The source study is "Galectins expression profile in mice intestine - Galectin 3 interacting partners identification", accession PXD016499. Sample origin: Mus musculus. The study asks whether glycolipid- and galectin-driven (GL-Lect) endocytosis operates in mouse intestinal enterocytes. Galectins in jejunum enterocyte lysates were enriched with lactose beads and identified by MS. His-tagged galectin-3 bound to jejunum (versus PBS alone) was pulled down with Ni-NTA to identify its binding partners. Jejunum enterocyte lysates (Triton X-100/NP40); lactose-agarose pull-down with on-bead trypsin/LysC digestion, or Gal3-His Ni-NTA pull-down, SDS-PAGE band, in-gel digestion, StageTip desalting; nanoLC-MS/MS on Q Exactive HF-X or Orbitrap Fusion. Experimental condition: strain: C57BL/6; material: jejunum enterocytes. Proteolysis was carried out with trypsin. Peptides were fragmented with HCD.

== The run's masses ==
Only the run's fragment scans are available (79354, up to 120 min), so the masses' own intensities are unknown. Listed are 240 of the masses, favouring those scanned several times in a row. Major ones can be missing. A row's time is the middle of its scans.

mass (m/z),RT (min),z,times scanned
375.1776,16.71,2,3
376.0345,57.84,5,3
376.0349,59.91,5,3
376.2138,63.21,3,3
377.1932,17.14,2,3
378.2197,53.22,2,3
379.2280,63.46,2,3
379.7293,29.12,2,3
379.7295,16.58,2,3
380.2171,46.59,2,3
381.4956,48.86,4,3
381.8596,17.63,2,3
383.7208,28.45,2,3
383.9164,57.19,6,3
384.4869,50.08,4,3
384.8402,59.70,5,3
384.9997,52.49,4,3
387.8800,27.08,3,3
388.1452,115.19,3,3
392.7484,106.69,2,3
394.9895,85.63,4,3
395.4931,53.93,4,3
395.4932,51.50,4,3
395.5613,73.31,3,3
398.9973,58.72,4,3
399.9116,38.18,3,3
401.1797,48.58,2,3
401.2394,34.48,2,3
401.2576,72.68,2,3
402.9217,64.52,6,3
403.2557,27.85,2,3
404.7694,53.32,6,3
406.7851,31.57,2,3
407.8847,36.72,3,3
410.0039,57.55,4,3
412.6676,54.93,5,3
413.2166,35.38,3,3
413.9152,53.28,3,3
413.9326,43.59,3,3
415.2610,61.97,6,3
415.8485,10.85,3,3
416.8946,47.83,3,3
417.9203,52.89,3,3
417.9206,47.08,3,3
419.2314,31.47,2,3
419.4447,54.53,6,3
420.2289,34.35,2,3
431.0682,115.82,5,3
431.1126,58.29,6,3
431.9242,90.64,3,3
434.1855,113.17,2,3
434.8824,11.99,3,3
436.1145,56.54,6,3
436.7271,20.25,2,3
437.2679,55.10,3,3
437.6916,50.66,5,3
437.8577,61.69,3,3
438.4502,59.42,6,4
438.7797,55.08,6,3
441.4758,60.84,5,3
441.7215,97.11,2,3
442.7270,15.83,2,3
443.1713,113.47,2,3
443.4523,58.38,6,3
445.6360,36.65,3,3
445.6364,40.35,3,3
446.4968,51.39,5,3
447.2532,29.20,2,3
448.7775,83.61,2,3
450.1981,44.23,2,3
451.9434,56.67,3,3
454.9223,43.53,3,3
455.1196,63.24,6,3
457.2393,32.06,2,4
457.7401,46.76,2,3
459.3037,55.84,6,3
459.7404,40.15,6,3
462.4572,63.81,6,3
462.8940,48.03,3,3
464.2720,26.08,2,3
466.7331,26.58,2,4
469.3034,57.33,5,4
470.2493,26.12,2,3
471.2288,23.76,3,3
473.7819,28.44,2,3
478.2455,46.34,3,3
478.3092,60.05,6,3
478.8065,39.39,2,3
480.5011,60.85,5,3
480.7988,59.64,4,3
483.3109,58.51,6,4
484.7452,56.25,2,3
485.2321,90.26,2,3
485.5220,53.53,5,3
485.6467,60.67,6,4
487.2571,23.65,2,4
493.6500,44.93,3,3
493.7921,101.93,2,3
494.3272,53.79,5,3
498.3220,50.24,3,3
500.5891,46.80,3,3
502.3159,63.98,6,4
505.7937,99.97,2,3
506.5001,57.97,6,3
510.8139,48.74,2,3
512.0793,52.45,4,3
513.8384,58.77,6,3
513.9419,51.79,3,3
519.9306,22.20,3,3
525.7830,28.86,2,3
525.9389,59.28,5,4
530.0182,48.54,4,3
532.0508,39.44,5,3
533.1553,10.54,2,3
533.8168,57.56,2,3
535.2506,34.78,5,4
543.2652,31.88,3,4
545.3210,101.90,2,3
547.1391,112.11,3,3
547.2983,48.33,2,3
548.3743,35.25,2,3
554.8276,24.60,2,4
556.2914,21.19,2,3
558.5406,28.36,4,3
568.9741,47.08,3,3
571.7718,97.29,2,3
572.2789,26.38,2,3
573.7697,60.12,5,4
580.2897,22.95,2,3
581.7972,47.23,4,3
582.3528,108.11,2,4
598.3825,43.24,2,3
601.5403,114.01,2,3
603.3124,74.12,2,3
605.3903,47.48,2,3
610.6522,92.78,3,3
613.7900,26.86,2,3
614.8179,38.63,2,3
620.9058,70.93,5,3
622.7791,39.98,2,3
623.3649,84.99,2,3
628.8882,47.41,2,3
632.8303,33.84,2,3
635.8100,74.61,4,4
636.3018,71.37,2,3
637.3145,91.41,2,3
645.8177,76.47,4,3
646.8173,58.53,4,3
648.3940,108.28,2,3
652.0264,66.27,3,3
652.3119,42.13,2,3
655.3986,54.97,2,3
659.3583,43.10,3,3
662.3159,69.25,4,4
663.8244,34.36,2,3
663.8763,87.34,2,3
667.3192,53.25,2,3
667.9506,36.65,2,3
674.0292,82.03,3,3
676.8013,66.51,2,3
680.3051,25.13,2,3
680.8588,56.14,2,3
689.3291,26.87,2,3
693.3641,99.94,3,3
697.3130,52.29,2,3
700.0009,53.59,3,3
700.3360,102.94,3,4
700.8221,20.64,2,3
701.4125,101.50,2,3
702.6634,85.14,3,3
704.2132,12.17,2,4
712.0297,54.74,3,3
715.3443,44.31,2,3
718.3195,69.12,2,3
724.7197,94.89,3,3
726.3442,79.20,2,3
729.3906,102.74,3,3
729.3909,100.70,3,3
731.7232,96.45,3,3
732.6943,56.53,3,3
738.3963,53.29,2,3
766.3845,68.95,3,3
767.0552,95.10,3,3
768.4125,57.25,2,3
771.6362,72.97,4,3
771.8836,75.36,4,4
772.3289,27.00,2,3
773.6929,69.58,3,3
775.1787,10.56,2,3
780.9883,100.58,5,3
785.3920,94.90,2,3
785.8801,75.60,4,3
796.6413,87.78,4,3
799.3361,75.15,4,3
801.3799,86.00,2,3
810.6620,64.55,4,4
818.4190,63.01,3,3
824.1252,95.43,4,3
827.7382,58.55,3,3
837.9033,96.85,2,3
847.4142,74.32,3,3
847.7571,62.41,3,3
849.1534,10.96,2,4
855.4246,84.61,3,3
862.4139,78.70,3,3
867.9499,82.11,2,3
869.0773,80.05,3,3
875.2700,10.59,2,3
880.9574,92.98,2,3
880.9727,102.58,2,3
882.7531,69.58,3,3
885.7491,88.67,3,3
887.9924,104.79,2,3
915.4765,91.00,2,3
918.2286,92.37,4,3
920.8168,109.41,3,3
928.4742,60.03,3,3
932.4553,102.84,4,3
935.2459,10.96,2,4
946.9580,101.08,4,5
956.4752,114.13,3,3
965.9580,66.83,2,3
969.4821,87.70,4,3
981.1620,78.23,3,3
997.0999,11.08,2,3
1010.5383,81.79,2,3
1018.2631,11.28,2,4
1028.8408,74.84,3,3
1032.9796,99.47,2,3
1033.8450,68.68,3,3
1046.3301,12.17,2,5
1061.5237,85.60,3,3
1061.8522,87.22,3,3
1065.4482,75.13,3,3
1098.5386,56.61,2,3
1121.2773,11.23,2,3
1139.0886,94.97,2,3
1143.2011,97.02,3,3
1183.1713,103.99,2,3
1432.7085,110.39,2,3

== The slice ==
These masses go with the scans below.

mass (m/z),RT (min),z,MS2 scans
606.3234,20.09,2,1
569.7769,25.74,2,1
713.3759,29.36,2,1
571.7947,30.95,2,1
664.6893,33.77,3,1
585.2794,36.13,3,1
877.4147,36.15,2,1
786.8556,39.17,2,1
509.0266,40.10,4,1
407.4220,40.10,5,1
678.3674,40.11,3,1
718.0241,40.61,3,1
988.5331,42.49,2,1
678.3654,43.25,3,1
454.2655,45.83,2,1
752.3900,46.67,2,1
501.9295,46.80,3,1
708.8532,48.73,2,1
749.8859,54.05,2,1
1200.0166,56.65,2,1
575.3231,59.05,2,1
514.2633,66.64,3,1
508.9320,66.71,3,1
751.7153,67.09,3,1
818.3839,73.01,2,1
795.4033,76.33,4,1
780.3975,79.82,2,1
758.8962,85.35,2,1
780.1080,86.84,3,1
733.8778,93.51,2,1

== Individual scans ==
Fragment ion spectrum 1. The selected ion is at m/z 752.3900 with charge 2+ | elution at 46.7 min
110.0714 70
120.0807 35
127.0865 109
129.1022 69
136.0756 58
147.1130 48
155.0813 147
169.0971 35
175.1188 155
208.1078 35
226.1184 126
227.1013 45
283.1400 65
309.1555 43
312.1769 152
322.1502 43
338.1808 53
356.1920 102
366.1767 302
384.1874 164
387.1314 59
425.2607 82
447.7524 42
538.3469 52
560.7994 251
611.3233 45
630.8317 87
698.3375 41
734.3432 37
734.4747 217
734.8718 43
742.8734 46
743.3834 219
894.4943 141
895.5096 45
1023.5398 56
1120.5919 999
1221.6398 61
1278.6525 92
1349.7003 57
Interpretation: GPAGTPEC[+57.0215]PVLIHR
How sure: 0.99
Interpreted peaks: 175.1188: y1 | 312.1769: y2 | 425.2607: y3 | 538.3469: y4 | 894.4943: y7 | 447.7524: y7^2 | 1023.5398: y8 | 1120.5919: y9 | 560.7994: y9^2 | 1221.6398: y10 | 611.3233: y10^2 | 1278.6525: y11 | 1349.7003: y12 | 155.0813: b2 | 226.1184: b3 | 283.1400: b4 | 384.1874: b5 | 630.8317: y11-18^2 | 208.1078: b3-18 | 366.1767: b5-18 | 127.0865: a2 | 356.1920: a5 | 743.3834: parent-18^2 | 169.0971: PA internal | 227.1013: PE internal | 387.1314: PEC[+57.0215] internal | 110.0714: H immonium

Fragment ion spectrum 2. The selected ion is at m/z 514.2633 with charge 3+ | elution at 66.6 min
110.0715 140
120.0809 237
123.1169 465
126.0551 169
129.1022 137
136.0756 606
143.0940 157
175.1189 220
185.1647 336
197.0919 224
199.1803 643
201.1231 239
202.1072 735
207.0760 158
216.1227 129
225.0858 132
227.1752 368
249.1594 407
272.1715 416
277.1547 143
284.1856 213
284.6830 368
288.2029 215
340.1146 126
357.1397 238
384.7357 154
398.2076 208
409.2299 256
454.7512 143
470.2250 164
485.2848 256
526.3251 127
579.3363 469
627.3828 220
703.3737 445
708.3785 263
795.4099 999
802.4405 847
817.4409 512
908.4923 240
Interpretation: [+42.0106]-QADLYISEGLHPR
How sure: 0.80
Runners-up: another sequence or form, 0.20
Interpreted peaks: 175.1189: y1 | 272.1715: y2 | 409.2299: y3 | 579.3363: y5 | 708.3785: y6 | 795.4099: y7 | 398.2076: y7^2 | 908.4923: y8 | 454.7512: y8^2 | 357.1397: b3 | 470.2250: b4 | 225.0858: b2-17 | 340.1146: b3-17 | 110.0715: H immonium | 136.0756: Y immonium

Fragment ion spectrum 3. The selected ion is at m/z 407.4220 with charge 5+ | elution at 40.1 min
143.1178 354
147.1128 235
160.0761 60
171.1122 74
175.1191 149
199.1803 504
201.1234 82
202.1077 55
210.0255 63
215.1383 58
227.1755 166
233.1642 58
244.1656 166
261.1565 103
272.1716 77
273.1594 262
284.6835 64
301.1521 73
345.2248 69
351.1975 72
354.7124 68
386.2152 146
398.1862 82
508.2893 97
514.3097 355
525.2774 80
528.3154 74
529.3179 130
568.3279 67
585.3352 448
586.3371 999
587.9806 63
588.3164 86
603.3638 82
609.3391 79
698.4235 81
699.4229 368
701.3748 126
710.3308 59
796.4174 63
Interpretation: GITGIEDKEAWH[+57.0215]GKPLPK
How sure: 0.10
Runners-up: GITGIEDKE[+57.0215]AWHGKPLPK, 0.05; GITGIED[+57.0215]KEAWHGKPLPK, 0.05; GITGIE[+57.0215]DKEAWHGKPLPK, 0.05; another sequence or form, 0.75
The site of the modification is ambiguous.
Interpreted peaks for the leading candidate: 147.1128: y1 | 244.1656: y2 | 796.4174: y13^2 | 587.9806: y15^3 | 171.1122: b2 | 143.1178: a2 | 588.3164: y15^3 13C

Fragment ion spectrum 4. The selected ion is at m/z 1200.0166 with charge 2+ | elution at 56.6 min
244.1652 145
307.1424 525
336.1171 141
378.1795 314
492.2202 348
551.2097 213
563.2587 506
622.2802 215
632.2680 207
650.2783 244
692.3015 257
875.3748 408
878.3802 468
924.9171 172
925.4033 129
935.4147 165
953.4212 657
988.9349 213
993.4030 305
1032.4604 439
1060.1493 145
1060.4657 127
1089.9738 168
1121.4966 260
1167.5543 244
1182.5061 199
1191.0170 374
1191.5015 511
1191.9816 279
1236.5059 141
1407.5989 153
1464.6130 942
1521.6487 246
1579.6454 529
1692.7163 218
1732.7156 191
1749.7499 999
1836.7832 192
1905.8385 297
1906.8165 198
Interpretation: GYDSAGVGLDGGNDKDWEANAC[+57.0215]K
How sure: 0.99
Interpreted peaks: 307.1424: y2 | 378.1795: y3 | 492.2202: y4 | 563.2587: y5 | 692.3015: y6 | 878.3802: y7 | 993.4030: y8 | 1121.4966: y9 | 1407.5989: y12 | 1464.6130: y13 | 1579.6454: y14 | 1692.7163: y15 | 1749.7499: y16 | 875.3748: y16^2 | 924.9171: y17^2 | 1905.8385: y18 | 953.4212: y18^2 | 988.9349: y19^2 | 1032.4604: y20^2 | 1089.9738: y21^2 | 336.1171: b3 | 551.2097: b6 | 650.2783: b7 | 935.4147: b10 | 1521.6487: b16 | 1836.7832: b18 | 1732.7156: y16-17 | 632.2680: b7-18 | 622.2802: a7 | 1191.0170: parent-18^2 | 1191.5015: parent-17^2

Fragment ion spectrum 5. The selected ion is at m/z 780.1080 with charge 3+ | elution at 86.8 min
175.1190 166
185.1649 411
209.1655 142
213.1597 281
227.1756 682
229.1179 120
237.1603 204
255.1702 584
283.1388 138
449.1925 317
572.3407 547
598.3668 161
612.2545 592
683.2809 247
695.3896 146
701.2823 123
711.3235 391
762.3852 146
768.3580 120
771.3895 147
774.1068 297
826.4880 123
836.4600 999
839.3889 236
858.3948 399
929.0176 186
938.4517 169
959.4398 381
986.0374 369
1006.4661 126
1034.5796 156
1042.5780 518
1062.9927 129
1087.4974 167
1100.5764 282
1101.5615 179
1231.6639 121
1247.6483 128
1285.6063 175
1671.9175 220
Interpretation: [+42.0106]-LVINGKPITIFQERDPTNIK
How sure: 0.35
Runners-up: another sequence or form, 0.65
Interpreted peaks: 572.3407: y5 | 1100.5764: y9 | 1247.6483: y10 | 1671.9175: y14 | 836.4600: y14^2 | 929.0176: y16^2 | 986.0374: y17^2 | 1042.5780: y18^2 | 695.3896: y18^3 | 255.1702: b2 | 826.4880: b14^2 | 237.1603: b2-18 | 227.1756: a2 | 774.1068: parent-18^3 | 185.1649: VI-28 internal | 213.1597: VI internal

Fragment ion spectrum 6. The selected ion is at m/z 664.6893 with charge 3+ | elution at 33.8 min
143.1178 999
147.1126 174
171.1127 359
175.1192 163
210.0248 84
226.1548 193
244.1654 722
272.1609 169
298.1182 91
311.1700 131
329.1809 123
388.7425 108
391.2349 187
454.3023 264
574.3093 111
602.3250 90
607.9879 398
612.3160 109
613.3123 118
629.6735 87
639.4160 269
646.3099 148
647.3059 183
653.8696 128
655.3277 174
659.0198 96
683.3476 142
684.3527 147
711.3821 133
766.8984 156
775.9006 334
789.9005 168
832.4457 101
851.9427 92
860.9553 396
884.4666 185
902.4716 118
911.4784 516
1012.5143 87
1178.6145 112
Interpretation: GITGIEDKEAW[+15.9949]HGKPLPK
How sure: 0.70
Runners-up: another sequence or form, 0.30
Interpreted peaks: 147.1126: y1 | 244.1654: y2 | 454.3023: y4 | 639.4160: y6 | 388.7425: y7^2 | 653.8696: y11^2 | 711.3821: y12^2 | 775.9006: y13^2 | 832.4457: y14^2 | 860.9553: y15^2 | 574.3093: y15^3 | 911.4784: y16^2 | 607.9879: y16^3 | 171.1127: b2 | 272.1609: b3 | 329.1809: b4 | 226.1548: y2-18 | 766.8984: y13-18^2 | 851.9427: y15-18^2 | 902.4716: y16-18^2 | 311.1700: b4-18 | 143.1178: a2 | 659.0198: parent-17^3

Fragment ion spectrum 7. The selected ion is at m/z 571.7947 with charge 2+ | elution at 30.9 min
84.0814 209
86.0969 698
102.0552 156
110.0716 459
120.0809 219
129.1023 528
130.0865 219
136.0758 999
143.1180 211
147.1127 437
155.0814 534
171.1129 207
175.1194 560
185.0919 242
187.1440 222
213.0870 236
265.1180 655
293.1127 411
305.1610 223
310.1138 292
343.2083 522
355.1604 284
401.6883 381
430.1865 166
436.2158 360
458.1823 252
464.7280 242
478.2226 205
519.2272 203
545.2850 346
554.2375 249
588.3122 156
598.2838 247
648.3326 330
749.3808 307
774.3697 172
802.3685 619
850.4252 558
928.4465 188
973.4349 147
Interpretation: LTGPGEEAAAAR
How sure: 0.90
Interpreted peaks: 175.1194: y1 | 588.3122: y6 | 774.3697: y8 | 436.2158: y9^2 | 928.4465: y10 | 464.7280: y10^2 | 187.1440: a2 | 86.0969: L/I immonium | 102.0552: E immonium

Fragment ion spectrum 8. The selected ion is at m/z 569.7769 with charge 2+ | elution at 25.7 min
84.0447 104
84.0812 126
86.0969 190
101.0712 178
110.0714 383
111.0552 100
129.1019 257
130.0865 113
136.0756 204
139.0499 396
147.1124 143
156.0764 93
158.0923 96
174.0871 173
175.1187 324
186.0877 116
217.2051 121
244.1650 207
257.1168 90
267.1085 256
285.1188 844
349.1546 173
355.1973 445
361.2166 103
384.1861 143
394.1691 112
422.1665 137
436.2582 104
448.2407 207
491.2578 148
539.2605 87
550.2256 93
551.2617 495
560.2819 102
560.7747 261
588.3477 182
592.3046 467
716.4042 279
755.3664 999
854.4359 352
Interpretation: [+42.0106]-GGQVYTTNTR
How sure: 0.70
Runners-up: another sequence or form, 0.30
Interpreted peaks: 175.1187: y1 | 491.2578: y4 | 592.3046: y5 | 755.3664: y6 | 854.4359: y7 | 285.1188: b3 | 384.1861: b4 | 158.0923: y1-17 | 139.0499: b2-18 | 267.1085: b3-18 | 560.7747: parent-18^2 | 186.0877: GQ internal | 84.0447: Q-17 immonium | 101.0712: Q immonium | 136.0756: Y immonium

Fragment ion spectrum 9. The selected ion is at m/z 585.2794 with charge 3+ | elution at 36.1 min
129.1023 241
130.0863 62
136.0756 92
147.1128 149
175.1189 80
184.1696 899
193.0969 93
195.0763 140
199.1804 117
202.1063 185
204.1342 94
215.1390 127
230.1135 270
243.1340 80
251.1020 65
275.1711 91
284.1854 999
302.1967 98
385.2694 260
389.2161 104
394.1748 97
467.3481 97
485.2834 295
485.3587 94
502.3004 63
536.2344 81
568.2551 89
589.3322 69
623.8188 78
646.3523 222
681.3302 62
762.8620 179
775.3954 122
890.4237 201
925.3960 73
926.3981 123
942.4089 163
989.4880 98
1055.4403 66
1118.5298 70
Interpretation: TQYDKEVDEGSLNAGK
How sure: 0.99
Interpreted peaks: 147.1128: y1 | 204.1342: y2 | 275.1711: y3 | 389.2161: y4 | 502.3004: y5 | 589.3322: y6 | 646.3523: y7 | 775.3954: y8 | 890.4237: y9 | 989.4880: y10 | 1118.5298: y11 | 623.8188: y12^2 | 681.3302: y13^2 | 762.8620: y14^2 | 230.1135: b2 | 129.1023: y1-18 | 130.0863: y1-17 | 536.2344: YDKE internal | 136.0756: Y immonium

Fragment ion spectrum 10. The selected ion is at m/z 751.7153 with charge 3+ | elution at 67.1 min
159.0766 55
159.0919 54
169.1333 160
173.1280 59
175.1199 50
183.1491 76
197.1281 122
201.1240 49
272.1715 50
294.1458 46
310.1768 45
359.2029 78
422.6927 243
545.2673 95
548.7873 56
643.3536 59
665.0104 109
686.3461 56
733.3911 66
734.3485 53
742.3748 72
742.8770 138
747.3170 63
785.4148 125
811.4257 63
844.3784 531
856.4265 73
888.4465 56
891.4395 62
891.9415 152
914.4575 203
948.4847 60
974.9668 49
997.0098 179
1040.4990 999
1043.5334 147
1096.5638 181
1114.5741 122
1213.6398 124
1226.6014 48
Interpretation: KQSVAN[+0.9840]GVEISVPVPSDADSPR
How sure: 0.90
Interpreted peaks: 175.1199: y1 | 272.1715: y2 | 359.2029: y3 | 545.2673: y5 | 844.3784: y8 | 422.6927: y8^2 | 1040.4990: y10 | 1226.6014: y12 | 686.3461: b7 | 785.4148: b8 | 914.4575: b9 | 1114.5741: b11 | 1213.6398: b12 | 1096.5638: b11-18 | 548.7873: b11-18^2 | 169.1333: VP-28 internal | 173.1280: IS-28 internal | 197.1281: VP internal | 201.1240: IS internal

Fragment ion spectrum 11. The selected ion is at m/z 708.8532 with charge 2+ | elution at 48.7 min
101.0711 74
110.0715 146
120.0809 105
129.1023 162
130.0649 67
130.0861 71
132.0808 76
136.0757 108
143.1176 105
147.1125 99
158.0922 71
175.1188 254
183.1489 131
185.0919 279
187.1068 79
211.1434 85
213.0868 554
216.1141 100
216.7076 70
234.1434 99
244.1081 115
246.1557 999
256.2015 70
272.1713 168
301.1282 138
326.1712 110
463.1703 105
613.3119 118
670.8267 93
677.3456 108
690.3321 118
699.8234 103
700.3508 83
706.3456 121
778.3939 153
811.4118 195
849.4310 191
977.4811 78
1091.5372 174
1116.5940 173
Interpretation: [+26.0157]-DALNQATSQVESK
How sure: 0.80
Runners-up: another sequence or form, 0.20
Interpreted peaks: 147.1125: y1 | 234.1434: y2 | 677.3456: y6 | 778.3939: y7 | 849.4310: y8 | 977.4811: y9 | 1091.5372: y10 | 213.0868: b2 | 326.1712: b3 | 129.1023: y1-18 | 130.0861: y1-17 | 185.0919: a2 | 101.0711: Q immonium

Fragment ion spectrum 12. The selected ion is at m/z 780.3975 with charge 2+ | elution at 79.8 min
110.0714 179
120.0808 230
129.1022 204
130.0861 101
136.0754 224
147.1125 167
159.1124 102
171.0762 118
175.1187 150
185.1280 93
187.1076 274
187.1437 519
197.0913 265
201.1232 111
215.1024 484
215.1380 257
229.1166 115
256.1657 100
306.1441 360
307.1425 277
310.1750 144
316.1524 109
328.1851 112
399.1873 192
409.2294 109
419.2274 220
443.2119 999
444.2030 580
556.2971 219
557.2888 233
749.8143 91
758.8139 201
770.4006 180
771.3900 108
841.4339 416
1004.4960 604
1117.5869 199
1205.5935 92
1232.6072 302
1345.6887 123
Interpretation: [+26.0157]-TSLDLYANVIHC[+57.0215]K
How sure: 0.85
Runners-up: another sequence or form, 0.15
Interpreted peaks: 147.1125: y1 | 307.1425: y2 | 444.2030: y3 | 557.2888: y4 | 770.4006: y6 | 841.4339: y7 | 1004.4960: y8 | 1117.5869: y9 | 1232.6072: y10 | 1345.6887: y11 | 215.1024: b2 | 328.1851: b3 | 443.2119: b4 | 556.2971: b5 | 129.1022: y1-18 | 130.0861: y1-17 | 197.0913: b2-18 | 310.1750: b3-18 | 187.1076: a2 | 771.3900: parent-18^2 | 201.1232: SL internal | 229.1166: LD internal | 316.1524: SLD internal | 110.0714: H immonium | 136.0754: Y immonium

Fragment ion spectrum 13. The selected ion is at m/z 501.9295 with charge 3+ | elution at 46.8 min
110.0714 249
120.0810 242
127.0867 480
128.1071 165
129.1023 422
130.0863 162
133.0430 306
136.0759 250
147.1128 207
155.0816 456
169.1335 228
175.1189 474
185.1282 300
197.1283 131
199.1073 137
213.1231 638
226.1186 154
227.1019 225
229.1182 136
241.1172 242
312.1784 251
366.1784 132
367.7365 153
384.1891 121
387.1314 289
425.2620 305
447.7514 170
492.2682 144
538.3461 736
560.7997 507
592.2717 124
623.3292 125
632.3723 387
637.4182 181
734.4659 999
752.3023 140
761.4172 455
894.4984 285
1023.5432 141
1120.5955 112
The same neutral mass as scan 1, in a different charge state and at about the same time. Recurring here: that scan's y2, y3, y4, y7, y7^2, y8, y9 and y9^2.
Interpretation: GPAGTPEC[+57.0215]PVLIHR
How sure: 0.99
Interpreted peaks: 175.1189: y1 | 312.1784: y2 | 425.2620: y3 | 538.3461: y4 | 637.4182: y5 | 734.4659: y6 | 367.7365: y6^2 | 894.4984: y7 | 447.7514: y7^2 | 1023.5432: y8 | 1120.5955: y9 | 560.7997: y9^2 | 155.0816: b2 | 226.1186: b3 | 384.1891: b5 | 366.1784: b5-18 | 592.2717: b7-18 | 752.3023: b8-18 | 127.0867: a2 | 169.1335: PV-28 internal | 197.1283: PV internal | 199.1073: TP internal | 227.1019: PE internal | 387.1314: PEC[+57.0215] internal | 110.0714: H immonium | 133.0430: C(cam) immonium

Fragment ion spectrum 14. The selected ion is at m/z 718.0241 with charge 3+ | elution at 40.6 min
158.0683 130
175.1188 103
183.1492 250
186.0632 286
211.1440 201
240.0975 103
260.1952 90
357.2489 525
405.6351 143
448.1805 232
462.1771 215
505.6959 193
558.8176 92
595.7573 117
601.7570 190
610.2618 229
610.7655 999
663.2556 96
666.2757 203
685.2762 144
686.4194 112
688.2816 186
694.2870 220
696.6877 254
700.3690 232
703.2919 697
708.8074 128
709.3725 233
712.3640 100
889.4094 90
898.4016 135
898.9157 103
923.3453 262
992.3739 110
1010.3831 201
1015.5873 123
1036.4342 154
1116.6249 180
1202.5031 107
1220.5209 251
Interpretation: [+42.0106]-M[+15.9949]EHHC[+57.0215]GLITSNKETVPLK
How sure: 0.90
Interpreted peaks: 260.1952: y2 | 357.2489: y3 | 686.4194: y6 | 1015.5873: y9 | 1116.6249: y10 | 558.8176: y10^2 | 405.6351: b6^2 | 923.3453: b7 | 462.1771: b7^2 | 1036.4342: b8 | 898.4016: b15^2 | 889.4094: b15-18^2 | 696.6877: parent-64^3

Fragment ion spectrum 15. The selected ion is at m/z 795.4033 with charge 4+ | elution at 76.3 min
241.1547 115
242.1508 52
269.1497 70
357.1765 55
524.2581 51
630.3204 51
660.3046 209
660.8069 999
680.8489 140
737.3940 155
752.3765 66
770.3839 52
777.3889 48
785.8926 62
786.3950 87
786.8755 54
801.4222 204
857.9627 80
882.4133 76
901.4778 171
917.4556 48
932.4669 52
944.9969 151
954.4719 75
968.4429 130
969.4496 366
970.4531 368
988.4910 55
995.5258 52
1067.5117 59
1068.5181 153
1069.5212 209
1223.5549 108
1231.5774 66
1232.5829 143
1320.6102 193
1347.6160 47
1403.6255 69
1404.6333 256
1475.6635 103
Interpretation: FAAEHTIFASNTSSLQITNIANATTRQDR
How sure: 0.90
Interpreted peaks: 630.3204: y11^2 | 680.8489: y12^2 | 737.3940: y13^2 | 801.4222: y14^2 | 857.9627: y15^2 | 901.4778: y16^2 | 944.9969: y17^2 | 995.5258: y18^2 | 770.3839: b7 | 917.4556: b8 | 988.4910: b9 | 752.3765: b7-18
Probable second peptide in the scan: IAGDYVSEEVWYR [z=2] - 242.1508: b3 | 357.1765: b4 | 524.2581: y3 | 968.4429: y7 | 1067.5117: y8

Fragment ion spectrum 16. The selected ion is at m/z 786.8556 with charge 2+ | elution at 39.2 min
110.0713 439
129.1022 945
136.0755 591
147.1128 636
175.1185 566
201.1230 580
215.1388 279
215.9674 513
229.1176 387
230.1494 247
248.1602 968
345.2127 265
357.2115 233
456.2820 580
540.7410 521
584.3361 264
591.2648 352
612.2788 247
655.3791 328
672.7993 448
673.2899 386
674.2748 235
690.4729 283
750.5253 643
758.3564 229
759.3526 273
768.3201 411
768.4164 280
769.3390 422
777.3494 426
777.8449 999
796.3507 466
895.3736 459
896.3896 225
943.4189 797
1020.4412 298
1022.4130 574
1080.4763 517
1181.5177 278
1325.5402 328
Interpretation: EVYTHFTC[+57.0215]ATDTK
How sure: 0.99
Interpreted peaks: 147.1128: y1 | 248.1602: y2 | 796.3507: y7 | 943.4189: y8 | 1080.4763: y9 | 540.7410: y9^2 | 1181.5177: y10 | 591.2648: y10^2 | 672.7993: y11^2 | 229.1176: b2 | 777.3494: b6 | 1325.5402: b11 | 129.1022: y1-18 | 230.1494: y2-18 | 612.2788: b5-18 | 759.3526: b6-18 | 201.1230: a2 | 777.8449: parent-18^2 | 110.0713: H immonium | 136.0755: Y immonium

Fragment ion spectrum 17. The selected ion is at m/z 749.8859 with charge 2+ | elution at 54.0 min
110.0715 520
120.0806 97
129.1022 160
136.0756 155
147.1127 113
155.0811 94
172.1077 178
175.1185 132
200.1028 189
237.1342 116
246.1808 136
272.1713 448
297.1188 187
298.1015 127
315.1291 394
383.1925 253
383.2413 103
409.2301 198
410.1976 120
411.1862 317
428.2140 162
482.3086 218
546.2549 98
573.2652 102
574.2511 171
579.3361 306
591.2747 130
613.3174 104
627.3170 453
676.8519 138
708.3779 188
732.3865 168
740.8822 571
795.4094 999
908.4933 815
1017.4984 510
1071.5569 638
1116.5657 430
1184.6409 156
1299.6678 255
Interpretation: QADLYISEGLHPR
How sure: 0.99
Interpreted peaks: 175.1185: y1 | 272.1713: y2 | 409.2301: y3 | 579.3361: y5 | 708.3779: y6 | 795.4094: y7 | 908.4933: y8 | 1071.5569: y9 | 1184.6409: y10 | 1299.6678: y11 | 200.1028: b2 | 315.1291: b3 | 428.2140: b4 | 591.2747: b5 | 676.8519: y12-18^2 | 297.1188: b3-18 | 298.1015: b3-17 | 411.1862: b4-17 | 573.2652: b5-18 | 574.2511: b5-17 | 172.1077: a2 | 740.8822: parent-18^2 | 110.0715: H immonium | 136.0756: Y immonium
Probable second peptide in the scan: RENLEFIDVHVK [z=2] - 147.1127: y1 | 246.1808: y2 | 383.2413: y3 | 482.3086: y4 | 1017.4984: b8 | 1116.5657: b9

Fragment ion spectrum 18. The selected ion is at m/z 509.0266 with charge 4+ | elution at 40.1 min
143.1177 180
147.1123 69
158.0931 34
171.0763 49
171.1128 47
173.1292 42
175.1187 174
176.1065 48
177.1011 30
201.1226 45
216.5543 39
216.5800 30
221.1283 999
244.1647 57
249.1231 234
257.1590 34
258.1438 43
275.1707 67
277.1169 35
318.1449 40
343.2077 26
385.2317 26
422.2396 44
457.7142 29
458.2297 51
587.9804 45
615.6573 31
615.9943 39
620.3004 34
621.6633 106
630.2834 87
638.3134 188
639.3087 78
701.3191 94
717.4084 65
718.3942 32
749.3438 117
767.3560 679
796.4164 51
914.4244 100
Interpretation: GITGIEDKEAWH[+57.0215]GKPLPK
How sure: 0.05
Runners-up: GITGIEDKE[+57.0215]AWHGKPLPK, 0.05; GITGIED[+57.0215]KEAWHGKPLPK, 0.05; GITGIE[+57.0215]DKEAWHGKPLPK, 0.05; another sequence or form, 0.80
The site of the modification is ambiguous.
Interpreted peaks for the leading candidate: 147.1123: y1 | 244.1647: y2 | 796.4164: y13^2 | 587.9804: y15^3 | 621.6633: y16^3 | 171.1128: b2 | 143.1177: a2

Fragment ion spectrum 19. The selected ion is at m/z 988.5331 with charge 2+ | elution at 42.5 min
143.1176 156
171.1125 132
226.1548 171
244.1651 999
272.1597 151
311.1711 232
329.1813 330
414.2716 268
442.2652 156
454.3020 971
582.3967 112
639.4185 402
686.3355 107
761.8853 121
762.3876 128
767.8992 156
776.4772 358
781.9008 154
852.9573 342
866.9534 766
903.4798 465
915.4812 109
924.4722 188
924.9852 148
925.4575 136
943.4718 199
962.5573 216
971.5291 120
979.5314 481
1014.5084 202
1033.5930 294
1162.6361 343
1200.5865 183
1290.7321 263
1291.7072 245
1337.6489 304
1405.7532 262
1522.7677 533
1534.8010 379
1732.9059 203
Interpretation: GITGIEDKEAWHGKPLPK
How sure: 0.99
Interpreted peaks: 244.1651: y2 | 454.3020: y4 | 582.3967: y5 | 639.4185: y6 | 776.4772: y7 | 962.5573: y8 | 1033.5930: y9 | 1162.6361: y10 | 1290.7321: y11 | 1405.7532: y12 | 1534.8010: y13 | 767.8992: y13^2 | 852.9573: y15^2 | 903.4798: y16^2 | 171.1125: b2 | 272.1597: b3 | 329.1813: b4 | 442.2652: b5 | 686.3355: b7 | 943.4718: b9 | 1014.5084: b10 | 1200.5865: b11 | 1337.6489: b12 | 1522.7677: b14 | 761.8853: b14^2 | 1732.9059: b16 | 866.9534: b16^2 | 915.4812: b17^2 | 226.1548: y2-18 | 311.1711: b4-18 | 925.4575: b9-18 | 143.1176: a2 | 414.2716: a5 | 979.5314: parent-18^2 | 762.3876: b14^2 13C

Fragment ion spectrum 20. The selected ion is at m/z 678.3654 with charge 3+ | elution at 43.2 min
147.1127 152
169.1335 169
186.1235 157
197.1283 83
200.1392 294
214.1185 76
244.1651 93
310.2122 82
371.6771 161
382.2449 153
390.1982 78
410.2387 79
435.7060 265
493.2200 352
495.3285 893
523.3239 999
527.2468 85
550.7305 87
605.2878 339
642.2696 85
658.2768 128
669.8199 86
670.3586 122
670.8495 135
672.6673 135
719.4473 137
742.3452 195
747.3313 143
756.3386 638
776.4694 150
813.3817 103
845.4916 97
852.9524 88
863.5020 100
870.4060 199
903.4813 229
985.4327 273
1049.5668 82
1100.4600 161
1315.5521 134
Interpretation: [+57.0215]-GITGIEDKEAWHGKPLPK
How sure: 0.30
Runners-up: another sequence or form, 0.70
Interpreted peaks: 147.1127: y1 | 244.1651: y2 | 776.4694: y7 | 852.9524: y15^2 | 903.4813: y16^2 | 200.1392: a2

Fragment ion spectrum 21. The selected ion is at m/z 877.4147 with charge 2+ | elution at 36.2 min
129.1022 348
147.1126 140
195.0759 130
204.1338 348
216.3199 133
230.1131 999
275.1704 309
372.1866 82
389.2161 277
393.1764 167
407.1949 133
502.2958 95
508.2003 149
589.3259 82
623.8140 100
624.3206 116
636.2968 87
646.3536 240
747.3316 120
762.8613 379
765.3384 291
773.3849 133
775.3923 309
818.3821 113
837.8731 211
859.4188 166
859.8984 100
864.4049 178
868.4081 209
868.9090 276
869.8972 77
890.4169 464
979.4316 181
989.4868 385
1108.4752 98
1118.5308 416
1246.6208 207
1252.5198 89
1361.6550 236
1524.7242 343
The same neutral mass as scan 9, at another charge and at about the same time. Shared peaks include that scan's y6, y7, y8, y9, y10, y11, y12^2 and y14^2.
Interpretation: TQYDKEVDEGSLNAGK
How sure: 0.99
Interpreted peaks: 147.1126: y1 | 204.1338: y2 | 275.1704: y3 | 389.2161: y4 | 502.2958: y5 | 589.3259: y6 | 646.3536: y7 | 775.3923: y8 | 890.4169: y9 | 989.4868: y10 | 1118.5308: y11 | 1246.6208: y12 | 623.8140: y12^2 | 1361.6550: y13 | 1524.7242: y14 | 762.8613: y14^2 | 230.1131: b2 | 393.1764: b3 | 508.2003: b4 | 636.2968: b5 | 765.3384: b6 | 864.4049: b7 | 979.4316: b8 | 1108.4752: b9 | 1252.5198: b11 | 129.1022: y1-18 | 372.1866: y4-17 | 818.3821: y15-17^2 | 747.3316: b6-18 | 868.4081: parent-18^2 | 868.9090: parent-17^2 | 624.3206: y12^2 13C

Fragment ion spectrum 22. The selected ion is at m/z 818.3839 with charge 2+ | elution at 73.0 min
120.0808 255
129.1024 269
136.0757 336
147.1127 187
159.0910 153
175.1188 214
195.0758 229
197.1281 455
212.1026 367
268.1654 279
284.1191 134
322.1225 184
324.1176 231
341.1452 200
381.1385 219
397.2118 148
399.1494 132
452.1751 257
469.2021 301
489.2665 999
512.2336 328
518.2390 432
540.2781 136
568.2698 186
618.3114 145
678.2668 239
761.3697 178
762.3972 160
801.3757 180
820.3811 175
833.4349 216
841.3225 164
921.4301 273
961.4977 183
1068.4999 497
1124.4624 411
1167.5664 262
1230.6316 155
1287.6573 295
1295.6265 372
Interpretation: NPEGAVFTW[+15.9949]EPSTGK
How sure: 0.90
Interpreted peaks: 147.1127: y1 | 489.2665: y5 | 618.3114: y6 | 820.3811: y7 | 921.4301: y8 | 1068.4999: y9 | 1167.5664: y10 | 1295.6265: y12 | 761.3697: y14^2 | 212.1026: b2 | 341.1452: b3 | 469.2021: b5 | 568.2698: b6 | 129.1024: y1-18 | 195.0758: b2-17 | 324.1176: b3-17 | 381.1385: b4-17 | 452.1751: b5-17 | 540.2781: a6 | 120.0808: F immonium | 159.0910: W immonium

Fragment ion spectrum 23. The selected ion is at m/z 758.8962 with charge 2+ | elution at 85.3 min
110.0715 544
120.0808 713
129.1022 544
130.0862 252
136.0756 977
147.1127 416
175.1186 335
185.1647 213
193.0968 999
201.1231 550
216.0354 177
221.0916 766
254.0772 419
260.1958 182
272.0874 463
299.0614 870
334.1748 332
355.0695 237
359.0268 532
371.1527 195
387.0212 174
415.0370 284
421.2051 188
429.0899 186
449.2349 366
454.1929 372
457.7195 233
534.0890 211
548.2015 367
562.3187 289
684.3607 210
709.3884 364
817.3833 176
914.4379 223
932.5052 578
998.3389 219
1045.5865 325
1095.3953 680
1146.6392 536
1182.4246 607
Interpretation: [+42.0106]-DNSIVIVVGETGSGK
How sure: 0.35
Runners-up: another sequence or form, 0.65
Interpreted peaks: 147.1127: y1 | 449.2349: y5 | 1045.5865: y11 | 272.0874: b2 | 684.3607: b6 | 129.1022: y1-18 | 130.0862: y1-17 | 254.0772: b2-18 | 454.1929: b4-18

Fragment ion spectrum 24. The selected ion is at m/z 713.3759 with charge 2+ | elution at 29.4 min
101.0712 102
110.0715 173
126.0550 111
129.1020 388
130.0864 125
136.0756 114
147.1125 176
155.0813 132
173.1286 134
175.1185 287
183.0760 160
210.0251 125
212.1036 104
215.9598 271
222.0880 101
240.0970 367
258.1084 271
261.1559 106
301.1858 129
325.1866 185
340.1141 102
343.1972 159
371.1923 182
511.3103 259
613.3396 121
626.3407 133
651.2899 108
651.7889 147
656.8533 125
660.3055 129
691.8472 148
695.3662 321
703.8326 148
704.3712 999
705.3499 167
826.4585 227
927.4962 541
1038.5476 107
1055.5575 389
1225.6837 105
Interpretation: [+42.0106]-ASGLQTLSDAHRK
How sure: 0.90
Interpreted peaks: 147.1125: y1 | 511.3103: y4 | 626.3407: y5 | 826.4585: y7 | 927.4962: y8 | 1055.5575: y9 | 1225.6837: y11 | 613.3396: y11^2 | 656.8533: y12^2 | 258.1084: b3 | 371.1923: b4 | 129.1020: y1-18 | 130.0864: y1-17 | 1038.5476: y9-17 | 183.0760: b2-18 | 240.0970: b3-18 | 695.3662: b7-18 | 343.1972: a4 | 704.3712: parent-18^2 | 101.0712: Q immonium | 110.0715: H immonium

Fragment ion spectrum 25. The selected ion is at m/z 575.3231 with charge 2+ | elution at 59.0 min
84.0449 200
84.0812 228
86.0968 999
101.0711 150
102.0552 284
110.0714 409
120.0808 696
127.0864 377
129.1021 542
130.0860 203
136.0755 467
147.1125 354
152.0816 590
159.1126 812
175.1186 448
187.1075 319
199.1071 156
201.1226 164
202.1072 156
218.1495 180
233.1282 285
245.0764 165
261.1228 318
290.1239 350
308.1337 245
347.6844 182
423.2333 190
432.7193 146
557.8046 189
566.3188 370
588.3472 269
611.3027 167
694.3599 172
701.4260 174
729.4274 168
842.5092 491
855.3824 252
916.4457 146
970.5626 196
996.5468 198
Interpretation: [+42.0106]-HQLQLLAER
How sure: 0.80
Runners-up: another sequence or form, 0.20
Interpreted peaks: 175.1186: y1 | 729.4274: y6 | 842.5092: y7 | 970.5626: y8 | 308.1337: b2 | 290.1239: b2-18 | 152.0816: a1 | 566.3188: parent-18^2 | 84.0449: E-18 immonium | 86.0968: L/I immonium | 101.0711: Q immonium | 102.0552: E immonium | 110.0714: H immonium

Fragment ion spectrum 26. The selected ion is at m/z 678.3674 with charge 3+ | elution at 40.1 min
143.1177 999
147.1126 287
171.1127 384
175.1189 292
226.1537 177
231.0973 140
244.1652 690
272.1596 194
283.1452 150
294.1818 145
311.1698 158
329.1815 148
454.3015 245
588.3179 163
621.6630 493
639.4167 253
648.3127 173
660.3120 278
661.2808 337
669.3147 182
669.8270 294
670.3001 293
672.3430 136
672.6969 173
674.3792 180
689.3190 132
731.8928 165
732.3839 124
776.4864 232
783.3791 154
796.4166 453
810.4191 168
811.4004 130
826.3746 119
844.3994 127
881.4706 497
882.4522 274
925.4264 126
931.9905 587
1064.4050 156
Interpretation: GITGIEDKE[+57.0215]AWHGKPLPK
How sure: 0.45
Runners-up: GITGIEDK[+57.0215]EAWHGKPLPK, 0.20; another sequence or form, 0.35
The site of the modification is ambiguous.
Interpreted peaks for the leading candidate: 147.1126: y1 | 244.1652: y2 | 454.3015: y4 | 639.4167: y6 | 674.3792: y11^2 | 731.8928: y12^2 | 796.4166: y13^2 | 881.4706: y15^2 | 931.9905: y16^2 | 621.6630: y16^3 | 171.1127: b2 | 272.1596: b3 | 329.1815: b4 | 226.1537: y2-18 | 311.1698: b4-18 | 689.3190: b12-17^2 | 143.1177: a2

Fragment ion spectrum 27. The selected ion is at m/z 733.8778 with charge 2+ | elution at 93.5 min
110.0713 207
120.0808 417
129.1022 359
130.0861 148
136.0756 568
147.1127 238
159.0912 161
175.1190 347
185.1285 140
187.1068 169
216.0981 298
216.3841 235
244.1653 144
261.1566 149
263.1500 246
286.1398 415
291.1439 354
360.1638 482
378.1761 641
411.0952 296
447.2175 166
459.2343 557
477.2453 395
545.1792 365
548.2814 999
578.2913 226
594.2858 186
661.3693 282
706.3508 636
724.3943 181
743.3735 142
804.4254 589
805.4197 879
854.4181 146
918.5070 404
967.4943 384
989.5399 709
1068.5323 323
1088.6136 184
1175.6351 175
Interpretation: GDLLTYPLFGENK
How sure: 0.99
Interpreted peaks: 147.1127: y1 | 261.1566: y2 | 447.2175: y4 | 594.2858: y5 | 804.4254: y7 | 967.4943: y8 | 1068.5323: y9 | 286.1398: b3 | 129.1022: y1-18 | 130.0861: y1-17 | 120.0808: F immonium | 136.0756: Y immonium

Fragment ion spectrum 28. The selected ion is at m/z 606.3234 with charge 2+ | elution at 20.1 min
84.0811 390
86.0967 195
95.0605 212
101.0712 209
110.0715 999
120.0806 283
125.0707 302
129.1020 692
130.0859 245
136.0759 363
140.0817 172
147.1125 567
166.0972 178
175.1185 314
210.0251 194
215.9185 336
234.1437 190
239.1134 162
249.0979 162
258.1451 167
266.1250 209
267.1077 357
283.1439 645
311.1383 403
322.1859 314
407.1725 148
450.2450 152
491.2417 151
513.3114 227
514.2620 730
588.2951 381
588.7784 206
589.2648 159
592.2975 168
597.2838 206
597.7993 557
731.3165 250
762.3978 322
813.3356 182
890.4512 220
Interpretation: ALHQAVTEAGSK
How sure: 0.99
Interpreted peaks: 147.1125: y1 | 234.1437: y2 | 491.2417: y5 | 592.2975: y6 | 762.3978: y8 | 890.4512: y9 | 514.2620: y10^2 | 322.1859: b3 | 450.2450: b4 | 129.1020: y1-18 | 130.0859: y1-17 | 597.7993: parent-17^2 | 84.0811: K-17 immonium | 86.0967: L/I immonium | 101.0712: Q immonium | 110.0715: H immonium

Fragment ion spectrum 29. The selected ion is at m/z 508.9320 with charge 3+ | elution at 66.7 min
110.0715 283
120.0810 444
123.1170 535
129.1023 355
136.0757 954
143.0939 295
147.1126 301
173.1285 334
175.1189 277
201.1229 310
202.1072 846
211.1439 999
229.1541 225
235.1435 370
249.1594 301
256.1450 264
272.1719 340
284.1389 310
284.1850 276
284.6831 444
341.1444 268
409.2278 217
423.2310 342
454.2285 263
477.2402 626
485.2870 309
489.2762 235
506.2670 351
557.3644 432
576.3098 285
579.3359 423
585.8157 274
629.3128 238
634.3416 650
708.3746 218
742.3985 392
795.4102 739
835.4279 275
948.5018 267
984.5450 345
Against scan 17, this peptide measures about 26.02 Da heavier. The peaks in common include that scan's y1, y2, y3, y5, y6 and y7. Moved by the same mass: that scan's b3 to 341.1444, b4 to 454.2285.
Interpretation: [+26.0157]-QADLYISEGLHPR
How sure: 0.85
Runners-up: another sequence or form, 0.15
Interpreted peaks: 175.1189: y1 | 272.1719: y2 | 409.2278: y3 | 579.3359: y5 | 708.3746: y6 | 795.4102: y7 | 341.1444: b3 | 454.2285: b4 | 110.0715: H immonium | 136.0757: Y immonium

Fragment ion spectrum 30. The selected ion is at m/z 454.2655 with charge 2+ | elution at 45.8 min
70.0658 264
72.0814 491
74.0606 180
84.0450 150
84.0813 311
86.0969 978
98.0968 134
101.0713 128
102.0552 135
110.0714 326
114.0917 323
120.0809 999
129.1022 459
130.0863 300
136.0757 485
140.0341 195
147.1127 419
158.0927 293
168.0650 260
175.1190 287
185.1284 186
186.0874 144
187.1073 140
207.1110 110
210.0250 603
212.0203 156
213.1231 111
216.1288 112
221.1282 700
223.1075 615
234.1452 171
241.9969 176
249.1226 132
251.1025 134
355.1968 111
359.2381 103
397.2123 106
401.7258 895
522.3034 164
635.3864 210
Interpretation: NALVIYSK
How sure: 0.99
Interpreted peaks: 147.1127: y1 | 234.1452: y2 | 397.2123: y3 | 186.0874: b2 | 129.1022: y1-18 | 130.0863: y1-17 | 158.0927: a2 | 72.0814: V immonium | 84.0813: K-17 immonium | 86.0969: L/I immonium | 136.0757: Y immonium

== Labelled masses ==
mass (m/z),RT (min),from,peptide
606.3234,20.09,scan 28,ALHQAVTEAGSK
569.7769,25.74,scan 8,[+42.0106]-GGQVYTTNTR (uncertain)
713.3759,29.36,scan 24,[+42.0106]-ASGLQTLSDAHRK
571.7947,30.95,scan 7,LTGPGEEAAAAR
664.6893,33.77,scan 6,GITGIEDKEAW[+15.9949]HGKPLPK (uncertain)
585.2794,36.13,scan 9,TQYDKEVDEGSLNAGK
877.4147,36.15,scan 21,TQYDKEVDEGSLNAGK
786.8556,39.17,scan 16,EVYTHFTC[+57.0215]ATDTK
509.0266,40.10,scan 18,GITGIEDKEAWH[+57.0215]GKPLPK (only a guess)
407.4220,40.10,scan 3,GITGIEDKEAWH[+57.0215]GKPLPK (only a guess)
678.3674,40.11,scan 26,GITGIEDKE[+57.0215]AWHGKPLPK (only a guess)
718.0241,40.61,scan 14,[+42.0106]-M[+15.9949]EHHC[+57.0215]GLITSNKETVPLK
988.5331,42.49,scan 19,GITGIEDKEAWHGKPLPK
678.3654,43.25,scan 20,[+57.0215]-GITGIEDKEAWHGKPLPK (only a guess)
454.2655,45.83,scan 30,NALVIYSK
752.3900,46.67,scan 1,GPAGTPEC[+57.0215]PVLIHR
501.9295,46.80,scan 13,GPAGTPEC[+57.0215]PVLIHR
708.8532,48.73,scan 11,[+26.0157]-DALNQATSQVESK (uncertain)
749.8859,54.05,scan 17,QADLYISEGLHPR
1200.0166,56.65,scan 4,GYDSAGVGLDGGNDKDWEANAC[+57.0215]K
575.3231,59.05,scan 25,[+42.0106]-HQLQLLAER (uncertain)
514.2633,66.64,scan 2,[+42.0106]-QADLYISEGLHPR (uncertain)
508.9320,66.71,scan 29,[+26.0157]-QADLYISEGLHPR
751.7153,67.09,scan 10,KQSVAN[+0.9840]GVEISVPVPSDADSPR
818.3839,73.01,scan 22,NPEGAVFTW[+15.9949]EPSTGK
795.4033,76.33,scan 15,FAAEHTIFASNTSSLQITNIANATTRQDR
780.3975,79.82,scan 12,[+26.0157]-TSLDLYANVIHC[+57.0215]K
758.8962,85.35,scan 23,[+42.0106]-DNSIVIVVGETGSGK (only a guess)
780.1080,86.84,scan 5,[+42.0106]-LVINGKPITIFQERDPTNIK (only a guess)
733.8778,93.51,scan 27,GDLLTYPLFGENK